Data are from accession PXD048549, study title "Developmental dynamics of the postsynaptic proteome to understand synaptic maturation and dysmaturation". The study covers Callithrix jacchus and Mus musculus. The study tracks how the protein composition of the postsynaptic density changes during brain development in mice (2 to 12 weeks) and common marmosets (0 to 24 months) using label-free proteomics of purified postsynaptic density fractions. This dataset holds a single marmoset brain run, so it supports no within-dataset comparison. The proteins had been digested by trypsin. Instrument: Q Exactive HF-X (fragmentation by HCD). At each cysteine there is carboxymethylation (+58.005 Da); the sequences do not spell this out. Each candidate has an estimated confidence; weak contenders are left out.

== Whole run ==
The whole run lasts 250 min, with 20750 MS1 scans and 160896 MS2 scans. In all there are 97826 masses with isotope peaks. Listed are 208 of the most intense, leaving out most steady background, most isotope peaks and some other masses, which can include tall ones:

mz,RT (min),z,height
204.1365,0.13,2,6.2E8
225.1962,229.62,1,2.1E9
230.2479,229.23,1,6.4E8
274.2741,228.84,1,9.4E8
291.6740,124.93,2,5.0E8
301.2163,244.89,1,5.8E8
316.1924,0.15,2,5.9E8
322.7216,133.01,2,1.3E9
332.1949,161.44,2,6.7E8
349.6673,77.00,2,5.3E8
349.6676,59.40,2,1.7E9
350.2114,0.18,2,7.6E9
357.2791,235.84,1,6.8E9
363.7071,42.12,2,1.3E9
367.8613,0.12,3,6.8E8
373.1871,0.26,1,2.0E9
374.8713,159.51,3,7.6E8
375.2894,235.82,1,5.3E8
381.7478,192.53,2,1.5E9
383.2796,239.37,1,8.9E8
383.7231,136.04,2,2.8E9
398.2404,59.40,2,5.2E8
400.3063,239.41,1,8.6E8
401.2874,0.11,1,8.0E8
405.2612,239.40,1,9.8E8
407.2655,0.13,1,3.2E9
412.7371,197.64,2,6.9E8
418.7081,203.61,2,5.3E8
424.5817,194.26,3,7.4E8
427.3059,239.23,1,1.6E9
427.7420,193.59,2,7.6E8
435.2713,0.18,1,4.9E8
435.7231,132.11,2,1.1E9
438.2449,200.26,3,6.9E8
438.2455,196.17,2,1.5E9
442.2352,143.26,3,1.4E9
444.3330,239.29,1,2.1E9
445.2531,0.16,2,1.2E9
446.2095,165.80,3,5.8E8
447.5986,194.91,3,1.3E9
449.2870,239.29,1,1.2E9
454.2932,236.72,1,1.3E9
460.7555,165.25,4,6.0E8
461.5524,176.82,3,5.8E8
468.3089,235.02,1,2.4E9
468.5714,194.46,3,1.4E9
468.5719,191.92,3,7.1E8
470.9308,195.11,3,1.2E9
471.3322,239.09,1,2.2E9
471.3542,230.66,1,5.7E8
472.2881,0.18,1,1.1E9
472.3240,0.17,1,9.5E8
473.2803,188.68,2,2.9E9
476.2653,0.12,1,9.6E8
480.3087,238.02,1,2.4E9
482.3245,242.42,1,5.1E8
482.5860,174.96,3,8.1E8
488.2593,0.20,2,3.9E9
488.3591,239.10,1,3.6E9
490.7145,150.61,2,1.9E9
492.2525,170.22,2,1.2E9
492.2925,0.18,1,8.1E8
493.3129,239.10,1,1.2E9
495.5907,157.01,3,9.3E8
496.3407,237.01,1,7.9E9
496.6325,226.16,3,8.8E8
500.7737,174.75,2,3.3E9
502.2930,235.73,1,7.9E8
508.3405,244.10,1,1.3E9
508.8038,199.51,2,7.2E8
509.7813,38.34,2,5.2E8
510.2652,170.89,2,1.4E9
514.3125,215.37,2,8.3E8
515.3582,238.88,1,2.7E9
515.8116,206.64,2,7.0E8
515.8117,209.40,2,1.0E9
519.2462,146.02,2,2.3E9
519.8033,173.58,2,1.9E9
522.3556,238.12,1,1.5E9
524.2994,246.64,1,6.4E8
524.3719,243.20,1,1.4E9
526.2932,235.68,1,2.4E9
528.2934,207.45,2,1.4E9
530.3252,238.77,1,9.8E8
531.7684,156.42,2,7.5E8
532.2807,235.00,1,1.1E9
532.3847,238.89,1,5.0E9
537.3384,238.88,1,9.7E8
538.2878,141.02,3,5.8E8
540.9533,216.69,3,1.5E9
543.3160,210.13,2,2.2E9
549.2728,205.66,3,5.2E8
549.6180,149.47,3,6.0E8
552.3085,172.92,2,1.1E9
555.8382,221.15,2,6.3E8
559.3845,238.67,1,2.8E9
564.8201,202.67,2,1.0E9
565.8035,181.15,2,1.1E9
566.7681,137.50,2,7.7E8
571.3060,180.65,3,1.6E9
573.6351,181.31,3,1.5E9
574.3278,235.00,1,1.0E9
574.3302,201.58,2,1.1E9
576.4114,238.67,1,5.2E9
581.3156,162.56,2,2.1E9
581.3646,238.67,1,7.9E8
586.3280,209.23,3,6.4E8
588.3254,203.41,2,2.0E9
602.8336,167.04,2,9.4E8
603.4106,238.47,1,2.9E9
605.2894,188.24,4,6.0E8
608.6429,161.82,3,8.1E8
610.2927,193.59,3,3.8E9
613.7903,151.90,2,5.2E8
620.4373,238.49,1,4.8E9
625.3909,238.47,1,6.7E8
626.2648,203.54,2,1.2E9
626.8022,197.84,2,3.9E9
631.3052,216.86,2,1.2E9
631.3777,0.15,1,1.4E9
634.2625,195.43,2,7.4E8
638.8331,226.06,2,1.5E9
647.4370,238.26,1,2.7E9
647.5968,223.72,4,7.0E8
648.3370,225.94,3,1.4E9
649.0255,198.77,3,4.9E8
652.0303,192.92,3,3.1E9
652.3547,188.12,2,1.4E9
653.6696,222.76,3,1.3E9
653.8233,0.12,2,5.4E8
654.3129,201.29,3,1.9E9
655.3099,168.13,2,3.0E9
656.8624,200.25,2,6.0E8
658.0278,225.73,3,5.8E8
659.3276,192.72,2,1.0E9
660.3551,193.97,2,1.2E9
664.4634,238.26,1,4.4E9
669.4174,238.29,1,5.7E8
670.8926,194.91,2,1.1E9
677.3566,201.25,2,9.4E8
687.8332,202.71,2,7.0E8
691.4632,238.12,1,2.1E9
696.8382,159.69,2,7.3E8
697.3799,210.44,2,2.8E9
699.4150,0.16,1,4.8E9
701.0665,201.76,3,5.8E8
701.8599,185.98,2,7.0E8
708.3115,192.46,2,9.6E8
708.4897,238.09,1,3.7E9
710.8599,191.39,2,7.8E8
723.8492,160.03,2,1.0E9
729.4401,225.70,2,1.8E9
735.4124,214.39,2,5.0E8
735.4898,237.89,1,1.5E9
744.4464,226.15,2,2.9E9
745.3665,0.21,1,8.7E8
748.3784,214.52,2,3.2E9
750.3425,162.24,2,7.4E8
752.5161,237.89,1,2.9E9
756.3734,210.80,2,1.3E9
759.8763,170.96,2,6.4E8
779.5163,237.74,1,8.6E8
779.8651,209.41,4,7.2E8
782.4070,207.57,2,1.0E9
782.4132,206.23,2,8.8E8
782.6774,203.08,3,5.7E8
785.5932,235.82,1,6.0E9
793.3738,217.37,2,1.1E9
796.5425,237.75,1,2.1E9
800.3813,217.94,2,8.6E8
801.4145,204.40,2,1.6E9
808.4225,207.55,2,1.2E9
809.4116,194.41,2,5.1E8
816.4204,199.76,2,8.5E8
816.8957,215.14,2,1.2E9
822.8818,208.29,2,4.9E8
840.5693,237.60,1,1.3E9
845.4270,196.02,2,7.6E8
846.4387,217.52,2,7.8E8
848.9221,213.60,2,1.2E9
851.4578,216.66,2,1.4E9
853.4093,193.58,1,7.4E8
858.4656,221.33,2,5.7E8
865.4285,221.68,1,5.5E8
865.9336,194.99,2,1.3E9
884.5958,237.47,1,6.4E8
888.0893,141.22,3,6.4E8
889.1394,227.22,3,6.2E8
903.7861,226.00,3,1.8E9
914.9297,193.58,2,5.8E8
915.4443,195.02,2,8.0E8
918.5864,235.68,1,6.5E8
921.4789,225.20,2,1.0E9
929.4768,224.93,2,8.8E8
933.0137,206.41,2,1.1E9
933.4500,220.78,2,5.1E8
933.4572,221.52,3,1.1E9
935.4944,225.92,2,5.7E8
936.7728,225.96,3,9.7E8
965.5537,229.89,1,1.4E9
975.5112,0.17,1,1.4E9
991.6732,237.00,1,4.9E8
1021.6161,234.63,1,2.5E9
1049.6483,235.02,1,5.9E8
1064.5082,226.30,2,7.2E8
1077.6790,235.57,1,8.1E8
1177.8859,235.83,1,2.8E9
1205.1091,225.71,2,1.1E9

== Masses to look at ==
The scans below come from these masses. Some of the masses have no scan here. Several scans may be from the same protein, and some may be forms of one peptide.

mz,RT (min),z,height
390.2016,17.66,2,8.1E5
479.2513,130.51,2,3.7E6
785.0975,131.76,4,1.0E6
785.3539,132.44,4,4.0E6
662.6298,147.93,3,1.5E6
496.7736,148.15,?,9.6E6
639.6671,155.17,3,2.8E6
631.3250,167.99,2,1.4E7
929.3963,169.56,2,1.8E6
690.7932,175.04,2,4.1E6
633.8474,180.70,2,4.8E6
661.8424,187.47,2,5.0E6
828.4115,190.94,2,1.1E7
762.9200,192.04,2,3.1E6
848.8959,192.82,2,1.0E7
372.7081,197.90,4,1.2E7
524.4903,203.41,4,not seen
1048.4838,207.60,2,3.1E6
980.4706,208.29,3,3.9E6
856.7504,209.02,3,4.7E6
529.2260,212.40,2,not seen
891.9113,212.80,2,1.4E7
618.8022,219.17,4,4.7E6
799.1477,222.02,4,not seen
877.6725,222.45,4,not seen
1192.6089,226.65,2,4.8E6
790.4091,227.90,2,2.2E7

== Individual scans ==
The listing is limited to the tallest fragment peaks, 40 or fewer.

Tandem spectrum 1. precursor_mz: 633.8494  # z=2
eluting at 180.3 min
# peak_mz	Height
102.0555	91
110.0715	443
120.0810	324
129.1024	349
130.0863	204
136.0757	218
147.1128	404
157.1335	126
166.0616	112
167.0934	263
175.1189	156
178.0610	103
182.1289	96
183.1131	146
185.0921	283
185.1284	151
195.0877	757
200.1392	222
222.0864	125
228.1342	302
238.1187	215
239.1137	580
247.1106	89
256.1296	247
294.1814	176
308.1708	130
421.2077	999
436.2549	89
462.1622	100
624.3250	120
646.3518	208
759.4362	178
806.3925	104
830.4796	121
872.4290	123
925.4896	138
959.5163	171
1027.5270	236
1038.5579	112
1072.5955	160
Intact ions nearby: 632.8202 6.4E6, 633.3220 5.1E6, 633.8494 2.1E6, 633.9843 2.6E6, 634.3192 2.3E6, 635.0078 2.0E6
Top hit: GHLESIVENIR
Assignment confidence: 90%
Protein: ATP-dependent 6-phosphofructokinase (PFKL, F7HBT1)
Matched peaks:
m/z 175.1189: y1
m/z 830.4796: y7
m/z 959.5163: y8
m/z 1072.5955: y9
m/z 195.0877: b2
m/z 308.1708: b3
m/z 167.0934: a2
m/z 102.0555: immonium E
m/z 110.0715: immonium H

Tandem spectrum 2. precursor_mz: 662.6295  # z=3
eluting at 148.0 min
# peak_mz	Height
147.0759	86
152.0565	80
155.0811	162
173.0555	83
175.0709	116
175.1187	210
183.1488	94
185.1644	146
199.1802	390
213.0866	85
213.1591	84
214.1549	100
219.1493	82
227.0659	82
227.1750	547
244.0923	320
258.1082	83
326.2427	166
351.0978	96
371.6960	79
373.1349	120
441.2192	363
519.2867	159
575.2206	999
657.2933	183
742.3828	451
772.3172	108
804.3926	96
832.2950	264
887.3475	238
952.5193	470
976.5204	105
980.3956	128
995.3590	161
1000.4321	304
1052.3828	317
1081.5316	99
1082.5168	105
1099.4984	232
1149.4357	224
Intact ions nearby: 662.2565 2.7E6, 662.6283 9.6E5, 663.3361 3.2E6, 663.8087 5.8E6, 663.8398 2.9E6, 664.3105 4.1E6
Top hit: KELAGGDFTSPDASASSCGK
Assignment confidence: 60%
Protein: Neurabin-1 (PPP1R9A, A0A2R8M552), if the peptide is right
Matched peaks:
m/z 980.3956: y10

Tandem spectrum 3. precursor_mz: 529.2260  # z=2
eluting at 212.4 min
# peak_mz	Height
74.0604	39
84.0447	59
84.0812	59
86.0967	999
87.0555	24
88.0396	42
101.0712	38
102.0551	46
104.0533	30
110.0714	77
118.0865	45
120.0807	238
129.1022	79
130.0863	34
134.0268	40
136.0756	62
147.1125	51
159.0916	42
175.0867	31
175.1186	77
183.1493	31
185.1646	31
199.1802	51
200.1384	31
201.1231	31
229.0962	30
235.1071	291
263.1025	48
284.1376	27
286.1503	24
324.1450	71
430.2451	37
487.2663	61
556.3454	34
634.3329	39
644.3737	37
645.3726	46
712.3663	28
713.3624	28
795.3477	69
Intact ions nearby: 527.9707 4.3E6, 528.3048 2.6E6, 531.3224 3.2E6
Top hit: DFCFGPWK
Assignment confidence: 99%
Protein: TIP41-like protein (TIPRL, U3F2M7)
Matched peaks:
m/z 147.1125: y1
m/z 430.2451: y3
m/z 487.2663: y4
m/z 634.3329: y5
m/z 795.3477: y6
m/z 263.1025: b2
m/z 129.1022: y1-H2O
m/z 130.0863: y1-NH3
m/z 88.0396: a1
m/z 235.1071: a2
m/z 84.0812: immonium K-NH3
m/z 120.0807: immonium F
m/z 159.0916: immonium W

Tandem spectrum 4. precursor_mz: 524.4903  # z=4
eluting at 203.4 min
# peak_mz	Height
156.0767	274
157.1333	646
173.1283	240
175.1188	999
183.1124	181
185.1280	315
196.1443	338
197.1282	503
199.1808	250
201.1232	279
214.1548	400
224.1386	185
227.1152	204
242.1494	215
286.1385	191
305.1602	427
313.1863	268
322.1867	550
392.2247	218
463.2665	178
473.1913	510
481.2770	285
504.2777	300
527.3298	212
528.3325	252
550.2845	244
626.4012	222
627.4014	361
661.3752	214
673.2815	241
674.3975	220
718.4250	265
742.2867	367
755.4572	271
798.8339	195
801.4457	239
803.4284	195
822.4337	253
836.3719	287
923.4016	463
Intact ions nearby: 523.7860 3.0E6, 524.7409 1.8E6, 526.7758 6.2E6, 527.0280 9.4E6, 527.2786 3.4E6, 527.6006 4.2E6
Top hit: QIVSALDFCHSYSICHR
Assignment confidence: 90%
Protein: BR serine/threonine kinase 1 (BRSK1, F6X7E2)
Matched peaks:
m/z 175.1188: y1
m/z 473.1913: y3
m/z 836.3719: y6
m/z 923.4016: y7
m/z 742.2867: y11++
m/z 798.8339: y12++
m/z 242.1494: b2
m/z 224.1386: b2-H2O
m/z 481.2770: b5-H2O
m/z 214.1548: a2

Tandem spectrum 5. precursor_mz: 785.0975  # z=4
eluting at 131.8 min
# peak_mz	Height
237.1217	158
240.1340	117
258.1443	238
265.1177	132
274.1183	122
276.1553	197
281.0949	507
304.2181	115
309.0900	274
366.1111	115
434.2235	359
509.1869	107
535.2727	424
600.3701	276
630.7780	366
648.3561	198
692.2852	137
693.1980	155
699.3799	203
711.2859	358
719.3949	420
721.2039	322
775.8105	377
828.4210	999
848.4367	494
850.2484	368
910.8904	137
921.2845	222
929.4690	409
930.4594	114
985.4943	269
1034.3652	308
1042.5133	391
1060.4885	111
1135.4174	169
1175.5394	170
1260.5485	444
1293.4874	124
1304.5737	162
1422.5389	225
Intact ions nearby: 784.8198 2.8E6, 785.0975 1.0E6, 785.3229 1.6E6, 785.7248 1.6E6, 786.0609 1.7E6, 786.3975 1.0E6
Top hit: KETEDAATNQQTPDSIDKGSAEEPCAESK
Assignment confidence: 60%
Protein: Neurabin-1 (PPP1R9A, A0A2R8M552), if the peptide is right
Matched peaks:
m/z 434.2235: y4
m/z 692.2852: y6
m/z 910.8904: y17++
m/z 258.1443: b2
m/z 240.1340: b2-H2O

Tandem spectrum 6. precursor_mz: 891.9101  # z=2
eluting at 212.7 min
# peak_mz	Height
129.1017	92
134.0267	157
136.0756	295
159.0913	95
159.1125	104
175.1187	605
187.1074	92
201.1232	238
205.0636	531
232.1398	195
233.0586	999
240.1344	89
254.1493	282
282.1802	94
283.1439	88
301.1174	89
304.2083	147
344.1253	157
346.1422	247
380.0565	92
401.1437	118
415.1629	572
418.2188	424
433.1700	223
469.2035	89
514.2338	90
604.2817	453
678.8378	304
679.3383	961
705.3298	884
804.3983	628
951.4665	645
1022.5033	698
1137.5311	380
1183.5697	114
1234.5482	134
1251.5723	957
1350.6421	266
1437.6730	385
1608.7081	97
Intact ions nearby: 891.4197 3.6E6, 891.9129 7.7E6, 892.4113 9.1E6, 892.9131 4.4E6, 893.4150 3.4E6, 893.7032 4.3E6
Top hit: ACLSVNDAFVTGEWGR
Assignment confidence: 99%
Protein: Peroxiredoxin-5 (F6QG08)
Matched peaks:
m/z 175.1187: y1
m/z 232.1398: y2
m/z 418.2188: y3
m/z 604.2817: y5
m/z 705.3298: y6
m/z 804.3983: y7
m/z 951.4665: y8
m/z 1022.5033: y9
m/z 1137.5311: y10
m/z 1251.5723: y11
m/z 1350.6421: y12
m/z 1437.6730: y13
m/z 233.0586: b2
m/z 346.1422: b3
m/z 433.1700: b4
m/z 1608.7081: b15
m/z 1234.5482: y11-NH3
m/z 415.1629: b4-H2O
m/z 514.2338: b5-H2O
m/z 205.0636: a2
m/z 159.1125: internal-SV-CO
m/z 187.1074: internal-SV
m/z 201.1232: internal-LS
m/z 159.0913: immonium W

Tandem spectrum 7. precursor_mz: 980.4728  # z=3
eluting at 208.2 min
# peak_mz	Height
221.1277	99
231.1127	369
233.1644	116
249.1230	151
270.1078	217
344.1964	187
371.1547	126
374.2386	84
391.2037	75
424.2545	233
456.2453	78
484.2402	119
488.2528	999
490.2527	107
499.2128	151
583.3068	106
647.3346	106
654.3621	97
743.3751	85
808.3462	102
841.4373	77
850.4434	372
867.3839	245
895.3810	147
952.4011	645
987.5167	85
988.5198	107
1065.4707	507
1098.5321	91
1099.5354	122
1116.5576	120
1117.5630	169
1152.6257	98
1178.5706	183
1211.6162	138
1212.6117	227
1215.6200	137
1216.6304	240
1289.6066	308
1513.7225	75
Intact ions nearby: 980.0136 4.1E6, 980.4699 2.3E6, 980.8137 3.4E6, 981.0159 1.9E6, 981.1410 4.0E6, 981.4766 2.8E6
Top hit: FTLPGSGAEGPTKQENFILGSCGTDQVK
Assignment confidence: 90%
Protein: Protein rogdi homolog (ROGDI, U3BVX9)
Matched peaks:
m/z 374.2386: y3
m/z 647.3346: y6
m/z 808.3462: y7
m/z 895.3810: y8
m/z 952.4011: y9
m/z 1178.5706: y11
m/z 1289.6066: y25++
m/z 249.1230: b2
m/z 231.1127: b2-H2O
m/z 344.1964: b3-H2O
m/z 221.1277: a2
m/z 499.2128: internal-PGSGAE

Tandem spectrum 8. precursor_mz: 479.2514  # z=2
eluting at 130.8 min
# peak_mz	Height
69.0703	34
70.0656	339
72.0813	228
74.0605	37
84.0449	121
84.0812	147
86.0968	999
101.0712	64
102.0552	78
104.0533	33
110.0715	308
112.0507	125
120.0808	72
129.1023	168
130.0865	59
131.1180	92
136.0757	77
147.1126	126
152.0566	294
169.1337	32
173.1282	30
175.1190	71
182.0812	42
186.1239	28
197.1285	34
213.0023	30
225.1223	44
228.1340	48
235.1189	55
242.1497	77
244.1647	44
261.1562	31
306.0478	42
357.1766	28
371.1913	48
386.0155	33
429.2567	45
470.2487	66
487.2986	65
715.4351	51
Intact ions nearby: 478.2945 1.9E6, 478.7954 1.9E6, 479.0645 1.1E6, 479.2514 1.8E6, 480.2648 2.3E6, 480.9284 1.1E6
Top hit: HPWYLGGK
Assignment confidence: 90%
Protein: BR serine/threonine kinase 1 (BRSK1, F6X7E2)
Matched peaks:
m/z 147.1126: y1
m/z 261.1562: y3
m/z 235.1189: b2
m/z 129.1023: y1-H2O
m/z 130.0865: y1-NH3
m/z 186.1239: y2-H2O
m/z 470.2487: prec-H2O++
m/z 228.1340: internal-LGG
m/z 70.0656: immonium P
m/z 84.0812: immonium K-NH3
m/z 86.0968: immonium L/I
m/z 110.0715: immonium H
m/z 136.0757: immonium Y

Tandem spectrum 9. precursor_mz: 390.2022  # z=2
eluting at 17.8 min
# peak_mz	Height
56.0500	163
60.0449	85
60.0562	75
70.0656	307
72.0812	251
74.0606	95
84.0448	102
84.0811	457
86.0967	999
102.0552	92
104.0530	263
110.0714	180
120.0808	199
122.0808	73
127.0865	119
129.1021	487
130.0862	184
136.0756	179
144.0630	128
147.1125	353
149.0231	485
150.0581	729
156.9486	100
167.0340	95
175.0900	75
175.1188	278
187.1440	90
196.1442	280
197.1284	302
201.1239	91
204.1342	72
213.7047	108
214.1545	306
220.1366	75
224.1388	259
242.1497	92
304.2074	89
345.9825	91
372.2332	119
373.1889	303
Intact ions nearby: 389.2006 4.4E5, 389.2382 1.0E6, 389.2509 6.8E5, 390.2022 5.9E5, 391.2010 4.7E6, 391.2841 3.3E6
Top hit: unassigned

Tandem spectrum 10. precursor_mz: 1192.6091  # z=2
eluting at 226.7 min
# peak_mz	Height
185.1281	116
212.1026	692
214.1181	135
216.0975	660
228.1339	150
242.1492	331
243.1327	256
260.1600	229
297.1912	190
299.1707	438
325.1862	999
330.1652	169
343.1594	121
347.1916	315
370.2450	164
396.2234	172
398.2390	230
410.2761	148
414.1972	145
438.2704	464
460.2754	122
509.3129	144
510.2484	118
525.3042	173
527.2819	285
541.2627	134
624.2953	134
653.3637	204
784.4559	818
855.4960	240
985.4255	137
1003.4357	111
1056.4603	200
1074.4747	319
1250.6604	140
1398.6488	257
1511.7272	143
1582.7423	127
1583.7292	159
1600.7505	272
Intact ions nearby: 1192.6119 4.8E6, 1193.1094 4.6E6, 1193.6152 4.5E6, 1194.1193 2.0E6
Top hit: ALNVEPDGTGLTCSLAPNIISQL
Assignment confidence: 60%
Competing matches: ALNVEPDGTGLTCSLAPNILSQL - 30%
The sequence fits with Ile and with Leu.
Protein: Peroxiredoxin-5 (F6QG08)
Matched peaks, taking the likeliest candidate:
m/z 260.1600: y2
m/z 347.1916: y3
m/z 460.2754: y4
m/z 784.4559: y7
m/z 855.4960: y8
m/z 185.1281: b2
m/z 299.1707: b3
m/z 398.2390: b4
m/z 527.2819: b5
m/z 1600.7505: b16
m/z 242.1492: y2-H2O
m/z 243.1327: y2-NH3
m/z 330.1652: y3-NH3
m/z 1582.7423: b16-H2O
m/z 1583.7292: b16-NH3
m/z 370.2450: a4
m/z 216.0975: internal-GTG
m/z 325.1862: internal-PNI
m/z 343.1594: internal-NVE
m/z 396.2234: internal-LAPN
m/z 438.2704: internal-PNII
m/z 525.3042: internal-PNIIS
m/z 541.2627: internal-PDGTGL
m/z 653.3637: internal-PNIISQ

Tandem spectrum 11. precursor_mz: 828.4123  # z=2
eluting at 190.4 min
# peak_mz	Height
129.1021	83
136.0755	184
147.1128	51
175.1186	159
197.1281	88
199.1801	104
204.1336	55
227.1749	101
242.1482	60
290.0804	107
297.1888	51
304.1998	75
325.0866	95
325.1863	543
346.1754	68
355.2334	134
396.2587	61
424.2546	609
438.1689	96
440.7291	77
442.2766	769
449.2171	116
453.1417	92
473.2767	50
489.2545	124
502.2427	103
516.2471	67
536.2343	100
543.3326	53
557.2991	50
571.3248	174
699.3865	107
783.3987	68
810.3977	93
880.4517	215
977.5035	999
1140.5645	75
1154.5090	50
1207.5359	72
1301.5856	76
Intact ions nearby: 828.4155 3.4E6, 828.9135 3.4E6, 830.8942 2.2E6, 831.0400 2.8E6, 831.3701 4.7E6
Top hit: LLQCYPPPEDPAVR
Assignment confidence: 99%
Protein: AP-2 complex subunit alpha (AP2A2, F6RMD2)
Matched peaks:
m/z 175.1186: y1
m/z 442.2766: y4
m/z 557.2991: y5
m/z 783.3987: y7
m/z 880.4517: y8
m/z 440.7291: y8++
m/z 977.5035: y9
m/z 489.2545: y9++
m/z 1140.5645: y10
m/z 1301.5856: y11
m/z 227.1749: b2
m/z 355.2334: b3
m/z 516.2471: b4
m/z 199.1801: a2
m/z 242.1482: internal-LQ
m/z 290.0804: internal-QC
m/z 325.0866: internal-CY
m/z 453.1417: internal-QCY
m/z 536.2343: internal-PPPED
m/z 136.0755: immonium Y

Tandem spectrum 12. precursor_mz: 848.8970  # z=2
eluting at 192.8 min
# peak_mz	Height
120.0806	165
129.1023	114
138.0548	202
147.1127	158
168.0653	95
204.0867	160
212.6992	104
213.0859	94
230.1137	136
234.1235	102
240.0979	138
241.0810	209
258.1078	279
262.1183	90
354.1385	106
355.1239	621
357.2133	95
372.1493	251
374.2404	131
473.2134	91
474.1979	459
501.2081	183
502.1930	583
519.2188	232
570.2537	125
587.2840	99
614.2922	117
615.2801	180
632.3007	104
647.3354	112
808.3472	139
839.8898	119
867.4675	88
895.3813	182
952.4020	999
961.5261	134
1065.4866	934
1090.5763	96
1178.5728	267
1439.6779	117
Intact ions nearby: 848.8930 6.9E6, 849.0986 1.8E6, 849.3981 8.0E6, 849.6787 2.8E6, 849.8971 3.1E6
Relative to scan 7, the neutral mass is about 1242.62 Da lighter. Recurring here: scan 7's y3, y6, y7, y8, y9 and y11.
Top hit: QENFILGSCGTDQVK
Assignment confidence: 99%
Protein: Protein rogdi homolog (ROGDI, U3BVX9)
Matched peaks:
m/z 147.1127: y1
m/z 374.2404: y3
m/z 647.3354: y6
m/z 808.3472: y7
m/z 895.3813: y8
m/z 952.4020: y9
m/z 1065.4866: y10
m/z 1178.5728: y11
m/z 1439.6779: y13
m/z 258.1078: b2
m/z 372.1493: b3
m/z 519.2188: b4
m/z 632.3007: b5
m/z 129.1023: y1-H2O
m/z 357.2133: y3-NH3
m/z 240.0979: b2-H2O
m/z 241.0810: b2-NH3
m/z 354.1385: b3-H2O
m/z 355.1239: b3-NH3
m/z 501.2081: b4-H2O
m/z 502.1930: b4-NH3
m/z 614.2922: b5-H2O
m/z 615.2801: b5-NH3
m/z 230.1137: a2
m/z 839.8898: prec-H2O++
m/z 234.1235: internal-NF-CO
m/z 262.1183: internal-NF
m/z 120.0806: immonium F

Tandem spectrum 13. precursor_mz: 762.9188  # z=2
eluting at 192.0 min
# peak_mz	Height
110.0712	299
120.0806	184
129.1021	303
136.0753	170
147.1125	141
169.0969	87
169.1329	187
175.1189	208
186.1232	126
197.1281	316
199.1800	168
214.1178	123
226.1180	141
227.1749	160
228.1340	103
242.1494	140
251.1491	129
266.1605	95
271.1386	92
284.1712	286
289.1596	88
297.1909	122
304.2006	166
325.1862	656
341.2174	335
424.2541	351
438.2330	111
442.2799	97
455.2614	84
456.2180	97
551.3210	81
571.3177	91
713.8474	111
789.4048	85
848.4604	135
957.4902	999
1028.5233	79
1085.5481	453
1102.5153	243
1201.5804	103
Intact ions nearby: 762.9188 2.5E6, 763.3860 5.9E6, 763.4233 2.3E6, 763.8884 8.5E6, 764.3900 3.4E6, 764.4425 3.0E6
Top hit: ILNVGAPAAGMNAAVR
Assignment confidence: 90%
Protein: ATP-dependent 6-phosphofructokinase (PFKL, F7HBT1)
Matched peaks:
m/z 175.1189: y1
m/z 789.4048: y8
m/z 957.4902: y10
m/z 1028.5233: y11
m/z 1085.5481: y12
m/z 227.1749: b2
m/z 341.2174: b3
m/z 551.3210: b6-NH3
m/z 199.1800: a2
m/z 226.1180: internal-GAP
m/z 228.1340: internal-VGA
m/z 242.1494: internal-AAV
m/z 271.1386: internal-NVG
m/z 325.1862: internal-VGAP

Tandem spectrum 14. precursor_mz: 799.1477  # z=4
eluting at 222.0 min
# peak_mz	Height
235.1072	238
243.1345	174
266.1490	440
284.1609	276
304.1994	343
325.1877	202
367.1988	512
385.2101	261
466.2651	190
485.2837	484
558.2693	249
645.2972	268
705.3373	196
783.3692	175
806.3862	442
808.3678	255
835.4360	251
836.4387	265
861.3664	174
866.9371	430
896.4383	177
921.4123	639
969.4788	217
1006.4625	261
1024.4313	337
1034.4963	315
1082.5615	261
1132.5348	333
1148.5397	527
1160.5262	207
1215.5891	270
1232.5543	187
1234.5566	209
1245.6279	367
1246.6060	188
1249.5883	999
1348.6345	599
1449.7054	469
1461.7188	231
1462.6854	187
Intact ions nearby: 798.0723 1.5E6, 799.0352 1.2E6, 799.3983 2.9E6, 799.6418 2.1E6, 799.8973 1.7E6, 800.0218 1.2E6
Top hit: SEYSVTGHYPLNLPSVTVTNLDTFCHLK
Assignment confidence: 90%
Protein: Neurabin-1 (PPP1R9A, A0A2R8M552)
Matched peaks:
m/z 558.2693: y4
m/z 705.3373: y5
m/z 806.3862: y6
m/z 921.4123: y7
m/z 1034.4963: y8
m/z 1148.5397: y9
m/z 1249.5883: y10
m/z 1449.7054: y12
m/z 866.9371: y15++
m/z 861.3664: b8
m/z 1024.4313: b9
m/z 1232.5543: y10-NH3
m/z 266.1490: internal-PSV-H2O
m/z 284.1609: internal-PSV
m/z 325.1877: internal-PLN
m/z 385.2101: internal-PSVT

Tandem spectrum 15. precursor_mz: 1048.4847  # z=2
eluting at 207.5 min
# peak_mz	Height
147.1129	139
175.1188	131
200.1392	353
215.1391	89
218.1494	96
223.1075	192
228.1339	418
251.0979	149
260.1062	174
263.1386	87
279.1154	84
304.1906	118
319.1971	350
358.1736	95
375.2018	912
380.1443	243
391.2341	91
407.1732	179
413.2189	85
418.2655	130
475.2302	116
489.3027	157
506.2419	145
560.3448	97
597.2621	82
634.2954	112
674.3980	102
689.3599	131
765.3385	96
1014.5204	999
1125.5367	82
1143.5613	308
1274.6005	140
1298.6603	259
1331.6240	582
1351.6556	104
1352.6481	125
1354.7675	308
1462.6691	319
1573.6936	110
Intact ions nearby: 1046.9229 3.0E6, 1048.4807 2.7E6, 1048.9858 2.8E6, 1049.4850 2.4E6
Top hit: NLFMQMGMEPNENAAVTAK
Assignment confidence: 99%
Protein: Neurabin-1 (PPP1R9A, A0A2R8M552)
Matched peaks:
m/z 147.1129: y1
m/z 218.1494: y2
m/z 319.1971: y3
m/z 418.2655: y4
m/z 489.3027: y5
m/z 560.3448: y6
m/z 1014.5204: y10
m/z 1143.5613: y11
m/z 1274.6005: y12
m/z 1331.6240: y13
m/z 1462.6691: y14
m/z 228.1339: b2
m/z 375.2018: b3
m/z 506.2419: b4
m/z 634.2954: b5
m/z 765.3385: b6
m/z 1573.6936: y15-NH3
m/z 358.1736: b3-NH3
m/z 200.1392: a2
m/z 260.1062: internal-MQ
m/z 279.1154: internal-FM
m/z 407.1732: internal-FMQ
m/z 597.2621: internal-PNENAA

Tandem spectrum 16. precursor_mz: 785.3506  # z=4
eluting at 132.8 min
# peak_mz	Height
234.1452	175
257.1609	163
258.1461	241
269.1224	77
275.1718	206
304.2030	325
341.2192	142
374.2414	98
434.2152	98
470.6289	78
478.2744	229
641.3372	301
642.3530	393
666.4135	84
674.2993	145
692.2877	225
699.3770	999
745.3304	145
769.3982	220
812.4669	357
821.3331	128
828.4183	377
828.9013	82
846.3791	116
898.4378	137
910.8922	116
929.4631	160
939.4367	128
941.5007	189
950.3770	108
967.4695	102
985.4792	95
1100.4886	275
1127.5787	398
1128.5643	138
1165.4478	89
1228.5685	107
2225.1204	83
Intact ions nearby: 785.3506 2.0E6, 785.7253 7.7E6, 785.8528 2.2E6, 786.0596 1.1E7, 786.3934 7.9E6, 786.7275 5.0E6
Top hit: KETEDAATNQQTPDSIDKGSAEEPCAESK isolated at M+1
Assignment confidence: 85%
Protein: Neurabin-1 (PPP1R9A, A0A2R8M552)
Matched peaks:
m/z 234.1452: y2
m/z 692.2877: y6
m/z 821.3331: y7
m/z 950.3770: y8
m/z 1165.4478: y11
m/z 910.8922: y17++
m/z 258.1461: b2
m/z 674.2993: b6
m/z 745.3304: b7
m/z 846.3791: b8

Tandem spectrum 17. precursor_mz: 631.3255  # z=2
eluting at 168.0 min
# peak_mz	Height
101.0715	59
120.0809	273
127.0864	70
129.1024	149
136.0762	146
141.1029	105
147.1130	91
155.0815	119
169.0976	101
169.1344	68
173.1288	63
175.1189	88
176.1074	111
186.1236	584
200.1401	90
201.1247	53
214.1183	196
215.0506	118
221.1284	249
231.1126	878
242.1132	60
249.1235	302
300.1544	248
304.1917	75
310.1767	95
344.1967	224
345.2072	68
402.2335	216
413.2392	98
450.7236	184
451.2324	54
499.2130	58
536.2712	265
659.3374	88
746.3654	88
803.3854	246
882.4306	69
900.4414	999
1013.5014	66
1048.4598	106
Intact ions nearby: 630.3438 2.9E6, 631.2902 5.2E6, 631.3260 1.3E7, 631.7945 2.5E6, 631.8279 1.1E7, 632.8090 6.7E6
Top hit: FTLPGSGAEGPTK
Assignment confidence: 99%
Protein: Protein rogdi homolog (ROGDI, U3BVX9)
Matched peaks:
m/z 147.1130: y1
m/z 345.2072: y3
m/z 402.2335: y4
m/z 659.3374: y7
m/z 746.3654: y8
m/z 803.3854: y9
m/z 900.4414: y10
m/z 450.7236: y10++
m/z 249.1235: b2
m/z 129.1024: y1-H2O
m/z 882.4306: y10-H2O
m/z 231.1126: b2-H2O
m/z 344.1967: b3-H2O
m/z 221.1284: a2
m/z 127.0864: internal-PG-CO
m/z 155.0815: internal-PG
m/z 242.1132: internal-PGS
m/z 499.2130: internal-PGSGAE
m/z 120.0809: immonium F

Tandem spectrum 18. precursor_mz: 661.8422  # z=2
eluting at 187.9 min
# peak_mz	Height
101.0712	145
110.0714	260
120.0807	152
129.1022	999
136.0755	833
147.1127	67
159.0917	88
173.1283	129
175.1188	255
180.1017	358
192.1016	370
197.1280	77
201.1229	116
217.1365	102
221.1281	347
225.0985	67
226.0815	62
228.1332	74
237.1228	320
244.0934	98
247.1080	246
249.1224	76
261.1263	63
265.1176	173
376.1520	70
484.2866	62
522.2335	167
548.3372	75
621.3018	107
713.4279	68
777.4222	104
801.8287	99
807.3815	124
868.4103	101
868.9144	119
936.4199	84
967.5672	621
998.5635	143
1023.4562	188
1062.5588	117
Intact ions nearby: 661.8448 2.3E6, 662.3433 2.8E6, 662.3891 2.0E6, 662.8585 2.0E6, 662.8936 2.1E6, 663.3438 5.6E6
Top hit: LM(+15.99)DAVM(+15.99)LQLTR
Assignment confidence: 90%
Protein: Protein rogdi homolog (ROGDI, U3BVX9)
Matched peaks:
m/z 175.1188: y1
m/z 777.4222: y6
m/z 1062.5588: y9
m/z 261.1263: b2
m/z 376.1520: b3
m/z 713.4279: y6-CH4SO
m/z 998.5635: y9-CH4SO
m/z 197.1280: b2-CH4SO
m/z 101.0712: immonium Q

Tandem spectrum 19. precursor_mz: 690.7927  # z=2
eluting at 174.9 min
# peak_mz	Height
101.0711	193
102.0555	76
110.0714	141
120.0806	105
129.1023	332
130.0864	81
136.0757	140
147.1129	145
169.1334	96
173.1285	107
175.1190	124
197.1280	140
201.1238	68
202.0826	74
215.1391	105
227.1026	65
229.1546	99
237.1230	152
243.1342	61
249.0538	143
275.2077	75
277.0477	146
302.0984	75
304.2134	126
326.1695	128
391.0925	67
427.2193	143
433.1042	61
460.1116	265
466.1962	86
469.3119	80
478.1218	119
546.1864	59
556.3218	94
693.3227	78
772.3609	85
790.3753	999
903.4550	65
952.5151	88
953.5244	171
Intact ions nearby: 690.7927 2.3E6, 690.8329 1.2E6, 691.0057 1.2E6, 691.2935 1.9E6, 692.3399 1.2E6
Top hit: DCNSLPGGLGTCK
Assignment confidence: 99%
Protein: Ephrin type-A receptor 5 (Epha5, Q60629, Mus musculus)
Matched peaks:
m/z 147.1129: y1
m/z 466.1962: y4
m/z 693.3227: y7
m/z 790.3753: y8
m/z 903.4550: y9
m/z 277.0477: b2
m/z 391.0925: b3
m/z 478.1218: b4
m/z 129.1023: y1-H2O
m/z 130.0864: y1-NH3
m/z 772.3609: y8-H2O
m/z 460.1116: b4-H2O
m/z 249.0538: a2
m/z 173.1285: internal-SL-CO
m/z 201.1238: internal-SL
m/z 202.0826: internal-NS

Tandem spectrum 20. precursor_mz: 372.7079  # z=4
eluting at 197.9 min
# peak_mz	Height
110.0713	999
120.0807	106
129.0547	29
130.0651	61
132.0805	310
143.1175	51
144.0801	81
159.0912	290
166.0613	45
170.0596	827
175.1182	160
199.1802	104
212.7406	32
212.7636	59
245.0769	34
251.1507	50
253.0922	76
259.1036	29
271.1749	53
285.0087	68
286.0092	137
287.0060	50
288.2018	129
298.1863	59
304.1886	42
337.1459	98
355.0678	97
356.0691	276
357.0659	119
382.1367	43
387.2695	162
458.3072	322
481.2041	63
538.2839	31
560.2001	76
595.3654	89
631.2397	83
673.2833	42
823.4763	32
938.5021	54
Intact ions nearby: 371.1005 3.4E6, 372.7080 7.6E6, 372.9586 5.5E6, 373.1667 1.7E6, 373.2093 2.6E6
Top hit: WLLHDEVHAVLR
Assignment confidence: 99%
Protein: Protein rogdi homolog (ROGDI, U3BVX9)
Matched peaks:
m/z 175.1182: y1
m/z 288.2018: y2
m/z 387.2695: y3
m/z 458.3072: y4
m/z 595.3654: y5
m/z 298.1863: y5++
m/z 823.4763: y7
m/z 938.5021: y8
m/z 538.2839: y9++
m/z 271.1749: y2-NH3
m/z 245.0769: internal-DE
m/z 251.1507: internal-LH
m/z 253.0922: internal-HD
m/z 382.1367: internal-HDE
m/z 481.2041: internal-HDEV
m/z 110.0713: immonium H
m/z 159.0912: immonium W

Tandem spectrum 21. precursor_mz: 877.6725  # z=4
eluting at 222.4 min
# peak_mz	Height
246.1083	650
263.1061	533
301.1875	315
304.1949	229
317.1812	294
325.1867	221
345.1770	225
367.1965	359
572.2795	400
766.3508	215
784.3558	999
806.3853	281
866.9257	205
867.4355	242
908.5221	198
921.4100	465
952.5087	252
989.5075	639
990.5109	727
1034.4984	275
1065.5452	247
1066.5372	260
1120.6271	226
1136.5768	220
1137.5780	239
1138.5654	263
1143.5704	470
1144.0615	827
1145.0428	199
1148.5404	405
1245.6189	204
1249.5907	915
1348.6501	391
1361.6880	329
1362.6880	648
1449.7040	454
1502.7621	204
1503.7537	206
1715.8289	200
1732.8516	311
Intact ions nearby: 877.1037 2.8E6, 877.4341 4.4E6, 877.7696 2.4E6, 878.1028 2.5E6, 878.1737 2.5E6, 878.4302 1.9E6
Compared with scan 14, the neutral mass is about 314.10 Da heavier. Shared peaks include that scan's y6, y7, y8, y9, y10, y12 and y15++.
Top hit: AENSEYSVTGHYPLNLPSVTVTNLDTFCHLK
Assignment confidence: 90%
Protein: Neurabin-1 (PPP1R9A, A0A2R8M552)
Matched peaks:
m/z 806.3853: y6
m/z 921.4100: y7
m/z 1034.4984: y8
m/z 1148.5404: y9
m/z 1249.5907: y10
m/z 1348.6501: y11
m/z 1449.7040: y12
m/z 1732.8516: y15
m/z 866.9257: y15++
m/z 1715.8289: y15-NH3
m/z 325.1867: internal-PLN
m/z 345.1770: internal-SVTG

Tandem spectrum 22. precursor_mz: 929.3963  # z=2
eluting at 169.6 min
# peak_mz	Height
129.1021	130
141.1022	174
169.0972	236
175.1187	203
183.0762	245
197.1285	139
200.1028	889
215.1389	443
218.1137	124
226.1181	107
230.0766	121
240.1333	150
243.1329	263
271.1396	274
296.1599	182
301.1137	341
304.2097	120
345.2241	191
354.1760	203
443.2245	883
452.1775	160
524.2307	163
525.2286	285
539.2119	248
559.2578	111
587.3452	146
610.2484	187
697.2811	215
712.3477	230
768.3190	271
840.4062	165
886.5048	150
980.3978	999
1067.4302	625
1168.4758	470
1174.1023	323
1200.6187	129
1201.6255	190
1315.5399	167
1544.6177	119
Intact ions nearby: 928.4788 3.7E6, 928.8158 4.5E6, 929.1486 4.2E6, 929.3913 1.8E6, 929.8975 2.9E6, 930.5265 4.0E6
Top hit: ELAGGDFTSPDASASSCGK
Assignment confidence: 99%
Protein: Neurabin-1 (PPP1R9A, A0A2R8M552)
Matched peaks:
m/z 452.1775: y4
m/z 539.2119: y5
m/z 610.2484: y6
m/z 697.2811: y7
m/z 768.3190: y8
m/z 980.3978: y10
m/z 1067.4302: y11
m/z 1168.4758: y12
m/z 1315.5399: y13
m/z 1544.6177: y16
m/z 243.1329: b2
m/z 129.1021: y1-H2O
m/z 296.1599: b3-H2O
m/z 525.2286: b6-H2O
m/z 215.1389: a2
m/z 230.0766: internal-GGD
m/z 301.1137: internal-AGGD

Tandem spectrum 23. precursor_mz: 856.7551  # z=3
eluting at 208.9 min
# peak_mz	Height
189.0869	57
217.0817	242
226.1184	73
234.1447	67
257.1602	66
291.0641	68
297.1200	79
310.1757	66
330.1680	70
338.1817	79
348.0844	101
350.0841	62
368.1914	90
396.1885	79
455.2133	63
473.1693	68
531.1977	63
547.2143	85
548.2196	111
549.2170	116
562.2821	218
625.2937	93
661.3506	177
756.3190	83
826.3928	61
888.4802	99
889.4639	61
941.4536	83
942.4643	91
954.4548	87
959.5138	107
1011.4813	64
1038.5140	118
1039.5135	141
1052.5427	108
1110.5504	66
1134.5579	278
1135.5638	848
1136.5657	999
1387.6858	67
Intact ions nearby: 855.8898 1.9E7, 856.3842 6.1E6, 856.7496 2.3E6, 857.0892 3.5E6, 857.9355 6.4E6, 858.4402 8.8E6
Top hit: SEIPSPQSQPLEDAEANLVGSEAAK isolated at M+1
Assignment confidence: 90%
Protein: Neurabin-1 (PPP1R9A, A0A2R8M552)
Matched peaks:
m/z 562.2821: y6
m/z 661.3506: y7
m/z 888.4802: y9
m/z 959.5138: y10
m/z 217.0817: b2
m/z 330.1680: b3
m/z 826.3928: b8
m/z 954.4548: b9
m/z 1110.5504: y22-H2O++
m/z 189.0869: a2
m/z 455.2133: internal-PLED
m/z 625.2937: internal-PSPQSQ

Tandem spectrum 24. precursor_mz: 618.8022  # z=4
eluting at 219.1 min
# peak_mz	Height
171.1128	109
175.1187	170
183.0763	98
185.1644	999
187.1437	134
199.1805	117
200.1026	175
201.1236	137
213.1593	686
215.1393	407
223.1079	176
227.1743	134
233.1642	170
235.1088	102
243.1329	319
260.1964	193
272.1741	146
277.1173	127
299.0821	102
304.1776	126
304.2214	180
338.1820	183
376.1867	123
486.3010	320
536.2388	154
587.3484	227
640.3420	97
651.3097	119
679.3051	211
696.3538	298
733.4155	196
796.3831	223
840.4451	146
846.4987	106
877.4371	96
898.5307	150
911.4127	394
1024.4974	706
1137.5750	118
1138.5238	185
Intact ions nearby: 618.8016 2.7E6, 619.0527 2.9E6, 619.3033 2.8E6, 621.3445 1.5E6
Top hit: LESYWIEAQTLCHTVNEHLK
Assignment confidence: 90%
Protein: Neurabin-1 (PPP1R9A, A0A2R8M552)
Matched peaks:
m/z 260.1964: y2
m/z 640.3420: y5
m/z 840.4451: y7
m/z 1138.5238: y9
m/z 243.1329: b2
m/z 679.3051: b5
m/z 215.1393: a2
m/z 651.3097: a5

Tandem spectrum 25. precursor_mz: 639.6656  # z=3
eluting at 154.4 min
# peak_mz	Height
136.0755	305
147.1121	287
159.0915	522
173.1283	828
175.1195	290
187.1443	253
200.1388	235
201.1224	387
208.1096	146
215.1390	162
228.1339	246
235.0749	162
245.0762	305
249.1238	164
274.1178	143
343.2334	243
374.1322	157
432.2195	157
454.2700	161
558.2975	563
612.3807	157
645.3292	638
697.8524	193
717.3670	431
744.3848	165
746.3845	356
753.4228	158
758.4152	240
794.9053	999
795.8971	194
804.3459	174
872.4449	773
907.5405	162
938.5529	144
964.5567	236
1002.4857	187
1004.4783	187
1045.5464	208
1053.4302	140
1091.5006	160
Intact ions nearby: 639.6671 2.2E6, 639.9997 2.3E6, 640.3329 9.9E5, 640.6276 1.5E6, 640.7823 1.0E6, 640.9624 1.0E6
Top hit: SLQPPPGRPDPELSSSPR
Assignment confidence: 90%
Protein: BR serine/threonine kinase 1 (BRSK1, F6X7E2)
Matched peaks:
m/z 175.1195: y1
m/z 872.4449: y8
m/z 697.8524: y13++
m/z 746.3845: y14++
m/z 794.9053: y15++
m/z 201.1224: b2
m/z 1045.5464: b10
m/z 173.1283: a2
Likely co-fragmented peptide: EFDELSPSAQR [z=2] - y5 558.2975, y6 645.3292, y7 758.4152, y9 1002.4857

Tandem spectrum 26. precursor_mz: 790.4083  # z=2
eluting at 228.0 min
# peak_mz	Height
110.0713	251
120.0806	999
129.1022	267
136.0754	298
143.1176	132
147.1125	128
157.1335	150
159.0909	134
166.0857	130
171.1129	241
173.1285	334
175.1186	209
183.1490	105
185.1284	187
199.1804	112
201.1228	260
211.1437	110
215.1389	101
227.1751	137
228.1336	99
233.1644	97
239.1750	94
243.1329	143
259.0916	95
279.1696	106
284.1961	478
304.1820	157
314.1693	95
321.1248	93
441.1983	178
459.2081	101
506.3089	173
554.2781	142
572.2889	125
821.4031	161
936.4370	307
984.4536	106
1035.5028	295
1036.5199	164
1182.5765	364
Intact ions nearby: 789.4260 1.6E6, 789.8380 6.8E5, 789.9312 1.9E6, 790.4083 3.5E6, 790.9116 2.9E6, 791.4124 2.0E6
Top hit: ETDLLLDDSLVSIF
Assignment confidence: 90%
Protein: Peroxiredoxin-5 (F6QG08)
Matched peaks:
m/z 166.0857: y1
m/z 279.1696: y2
m/z 459.2081: b4
m/z 572.2889: b5
m/z 441.1983: b4-H2O
m/z 554.2781: b5-H2O
m/z 984.4536: b9-H2O
m/z 120.0806: immonium F

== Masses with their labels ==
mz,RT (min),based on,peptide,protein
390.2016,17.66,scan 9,not assigned,-
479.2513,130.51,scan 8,HPWYLGGK,BRSK1
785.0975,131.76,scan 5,KETEDAATNQQTPDSIDKGSAEEPCAESK (uncertain),"PPP1R9A, if the peptide is right"
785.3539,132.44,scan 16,KETEDAATNQQTPDSIDKGSAEEPCAESK isolated at M+1,PPP1R9A
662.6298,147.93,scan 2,KELAGGDFTSPDASASSCGK (uncertain),"PPP1R9A, if the peptide is right"
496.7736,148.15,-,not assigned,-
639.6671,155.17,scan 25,SLQPPPGRPDPELSSSPR,BRSK1
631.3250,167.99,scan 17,FTLPGSGAEGPTK,ROGDI
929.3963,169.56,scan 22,ELAGGDFTSPDASASSCGK,PPP1R9A
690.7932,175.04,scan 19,DCNSLPGGLGTCK,Epha5
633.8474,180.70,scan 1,GHLESIVENIR,PFKL
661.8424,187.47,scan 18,LM(+15.99)DAVM(+15.99)LQLTR,ROGDI
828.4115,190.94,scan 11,LLQCYPPPEDPAVR,AP2A2
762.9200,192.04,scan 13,ILNVGAPAAGMNAAVR,PFKL
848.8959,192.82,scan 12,QENFILGSCGTDQVK,ROGDI
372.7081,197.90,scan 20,WLLHDEVHAVLR,ROGDI
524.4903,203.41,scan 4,QIVSALDFCHSYSICHR,BRSK1
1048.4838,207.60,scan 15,NLFMQMGMEPNENAAVTAK,PPP1R9A
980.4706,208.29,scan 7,FTLPGSGAEGPTKQENFILGSCGTDQVK,ROGDI
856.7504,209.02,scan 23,SEIPSPQSQPLEDAEANLVGSEAAK isolated at M+1,PPP1R9A
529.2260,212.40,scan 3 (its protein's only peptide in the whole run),DFCFGPWK,TIPRL (rests on one peptide)
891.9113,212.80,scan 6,ACLSVNDAFVTGEWGR,Peroxiredoxin-5 (F6QG08)
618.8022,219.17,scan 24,LESYWIEAQTLCHTVNEHLK,PPP1R9A
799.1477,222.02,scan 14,SEYSVTGHYPLNLPSVTVTNLDTFCHLK,PPP1R9A
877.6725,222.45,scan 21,AENSEYSVTGHYPLNLPSVTVTNLDTFCHLK,PPP1R9A
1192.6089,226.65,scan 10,ALNVEPDGTGLTCSLAPNIISQL (I or L uncertain),Peroxiredoxin-5 (F6QG08)
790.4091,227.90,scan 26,ETDLLLDDSLVSIF,Peroxiredoxin-5 (F6QG08)

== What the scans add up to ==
- Scans 1 and 13: 2 peptides of ATP-dependent 6-phosphofructokinase (PFKL, F7HBT1). These scans cover residues 404-419 and 475-485 of its 780 residues.
- Scans 4, 8 and 25: 3 peptides of BR serine/threonine kinase 1 (BRSK1, F6X7E2). These scans cover residues 155-171, 298-305 and 759-776 of its 794 residues.
- Scans 6, 10 and 26: 3 peptides of Peroxiredoxin-5 (F6QG08). These scans cover residues 124-139, 160-173 and 192-214 of its 214 residues.
- Scans 7, 12, 17, 18 and 20: 5 peptides of Protein rogdi homolog (ROGDI, U3BVX9). These scans cover residues 21-32, 45-72 and 145-155 of its 287 residues.
- Scans 14, 15, 16, 21, 22, 23 and 24: 7 peptides of Neurabin-1 (PPP1R9A, A0A2R8M552). These scans cover residues 68-86, 223-253, 300-328, 333-357, 362-380 and 753-772 of its 1378 residues. Scans 2 and 5 may belong here too.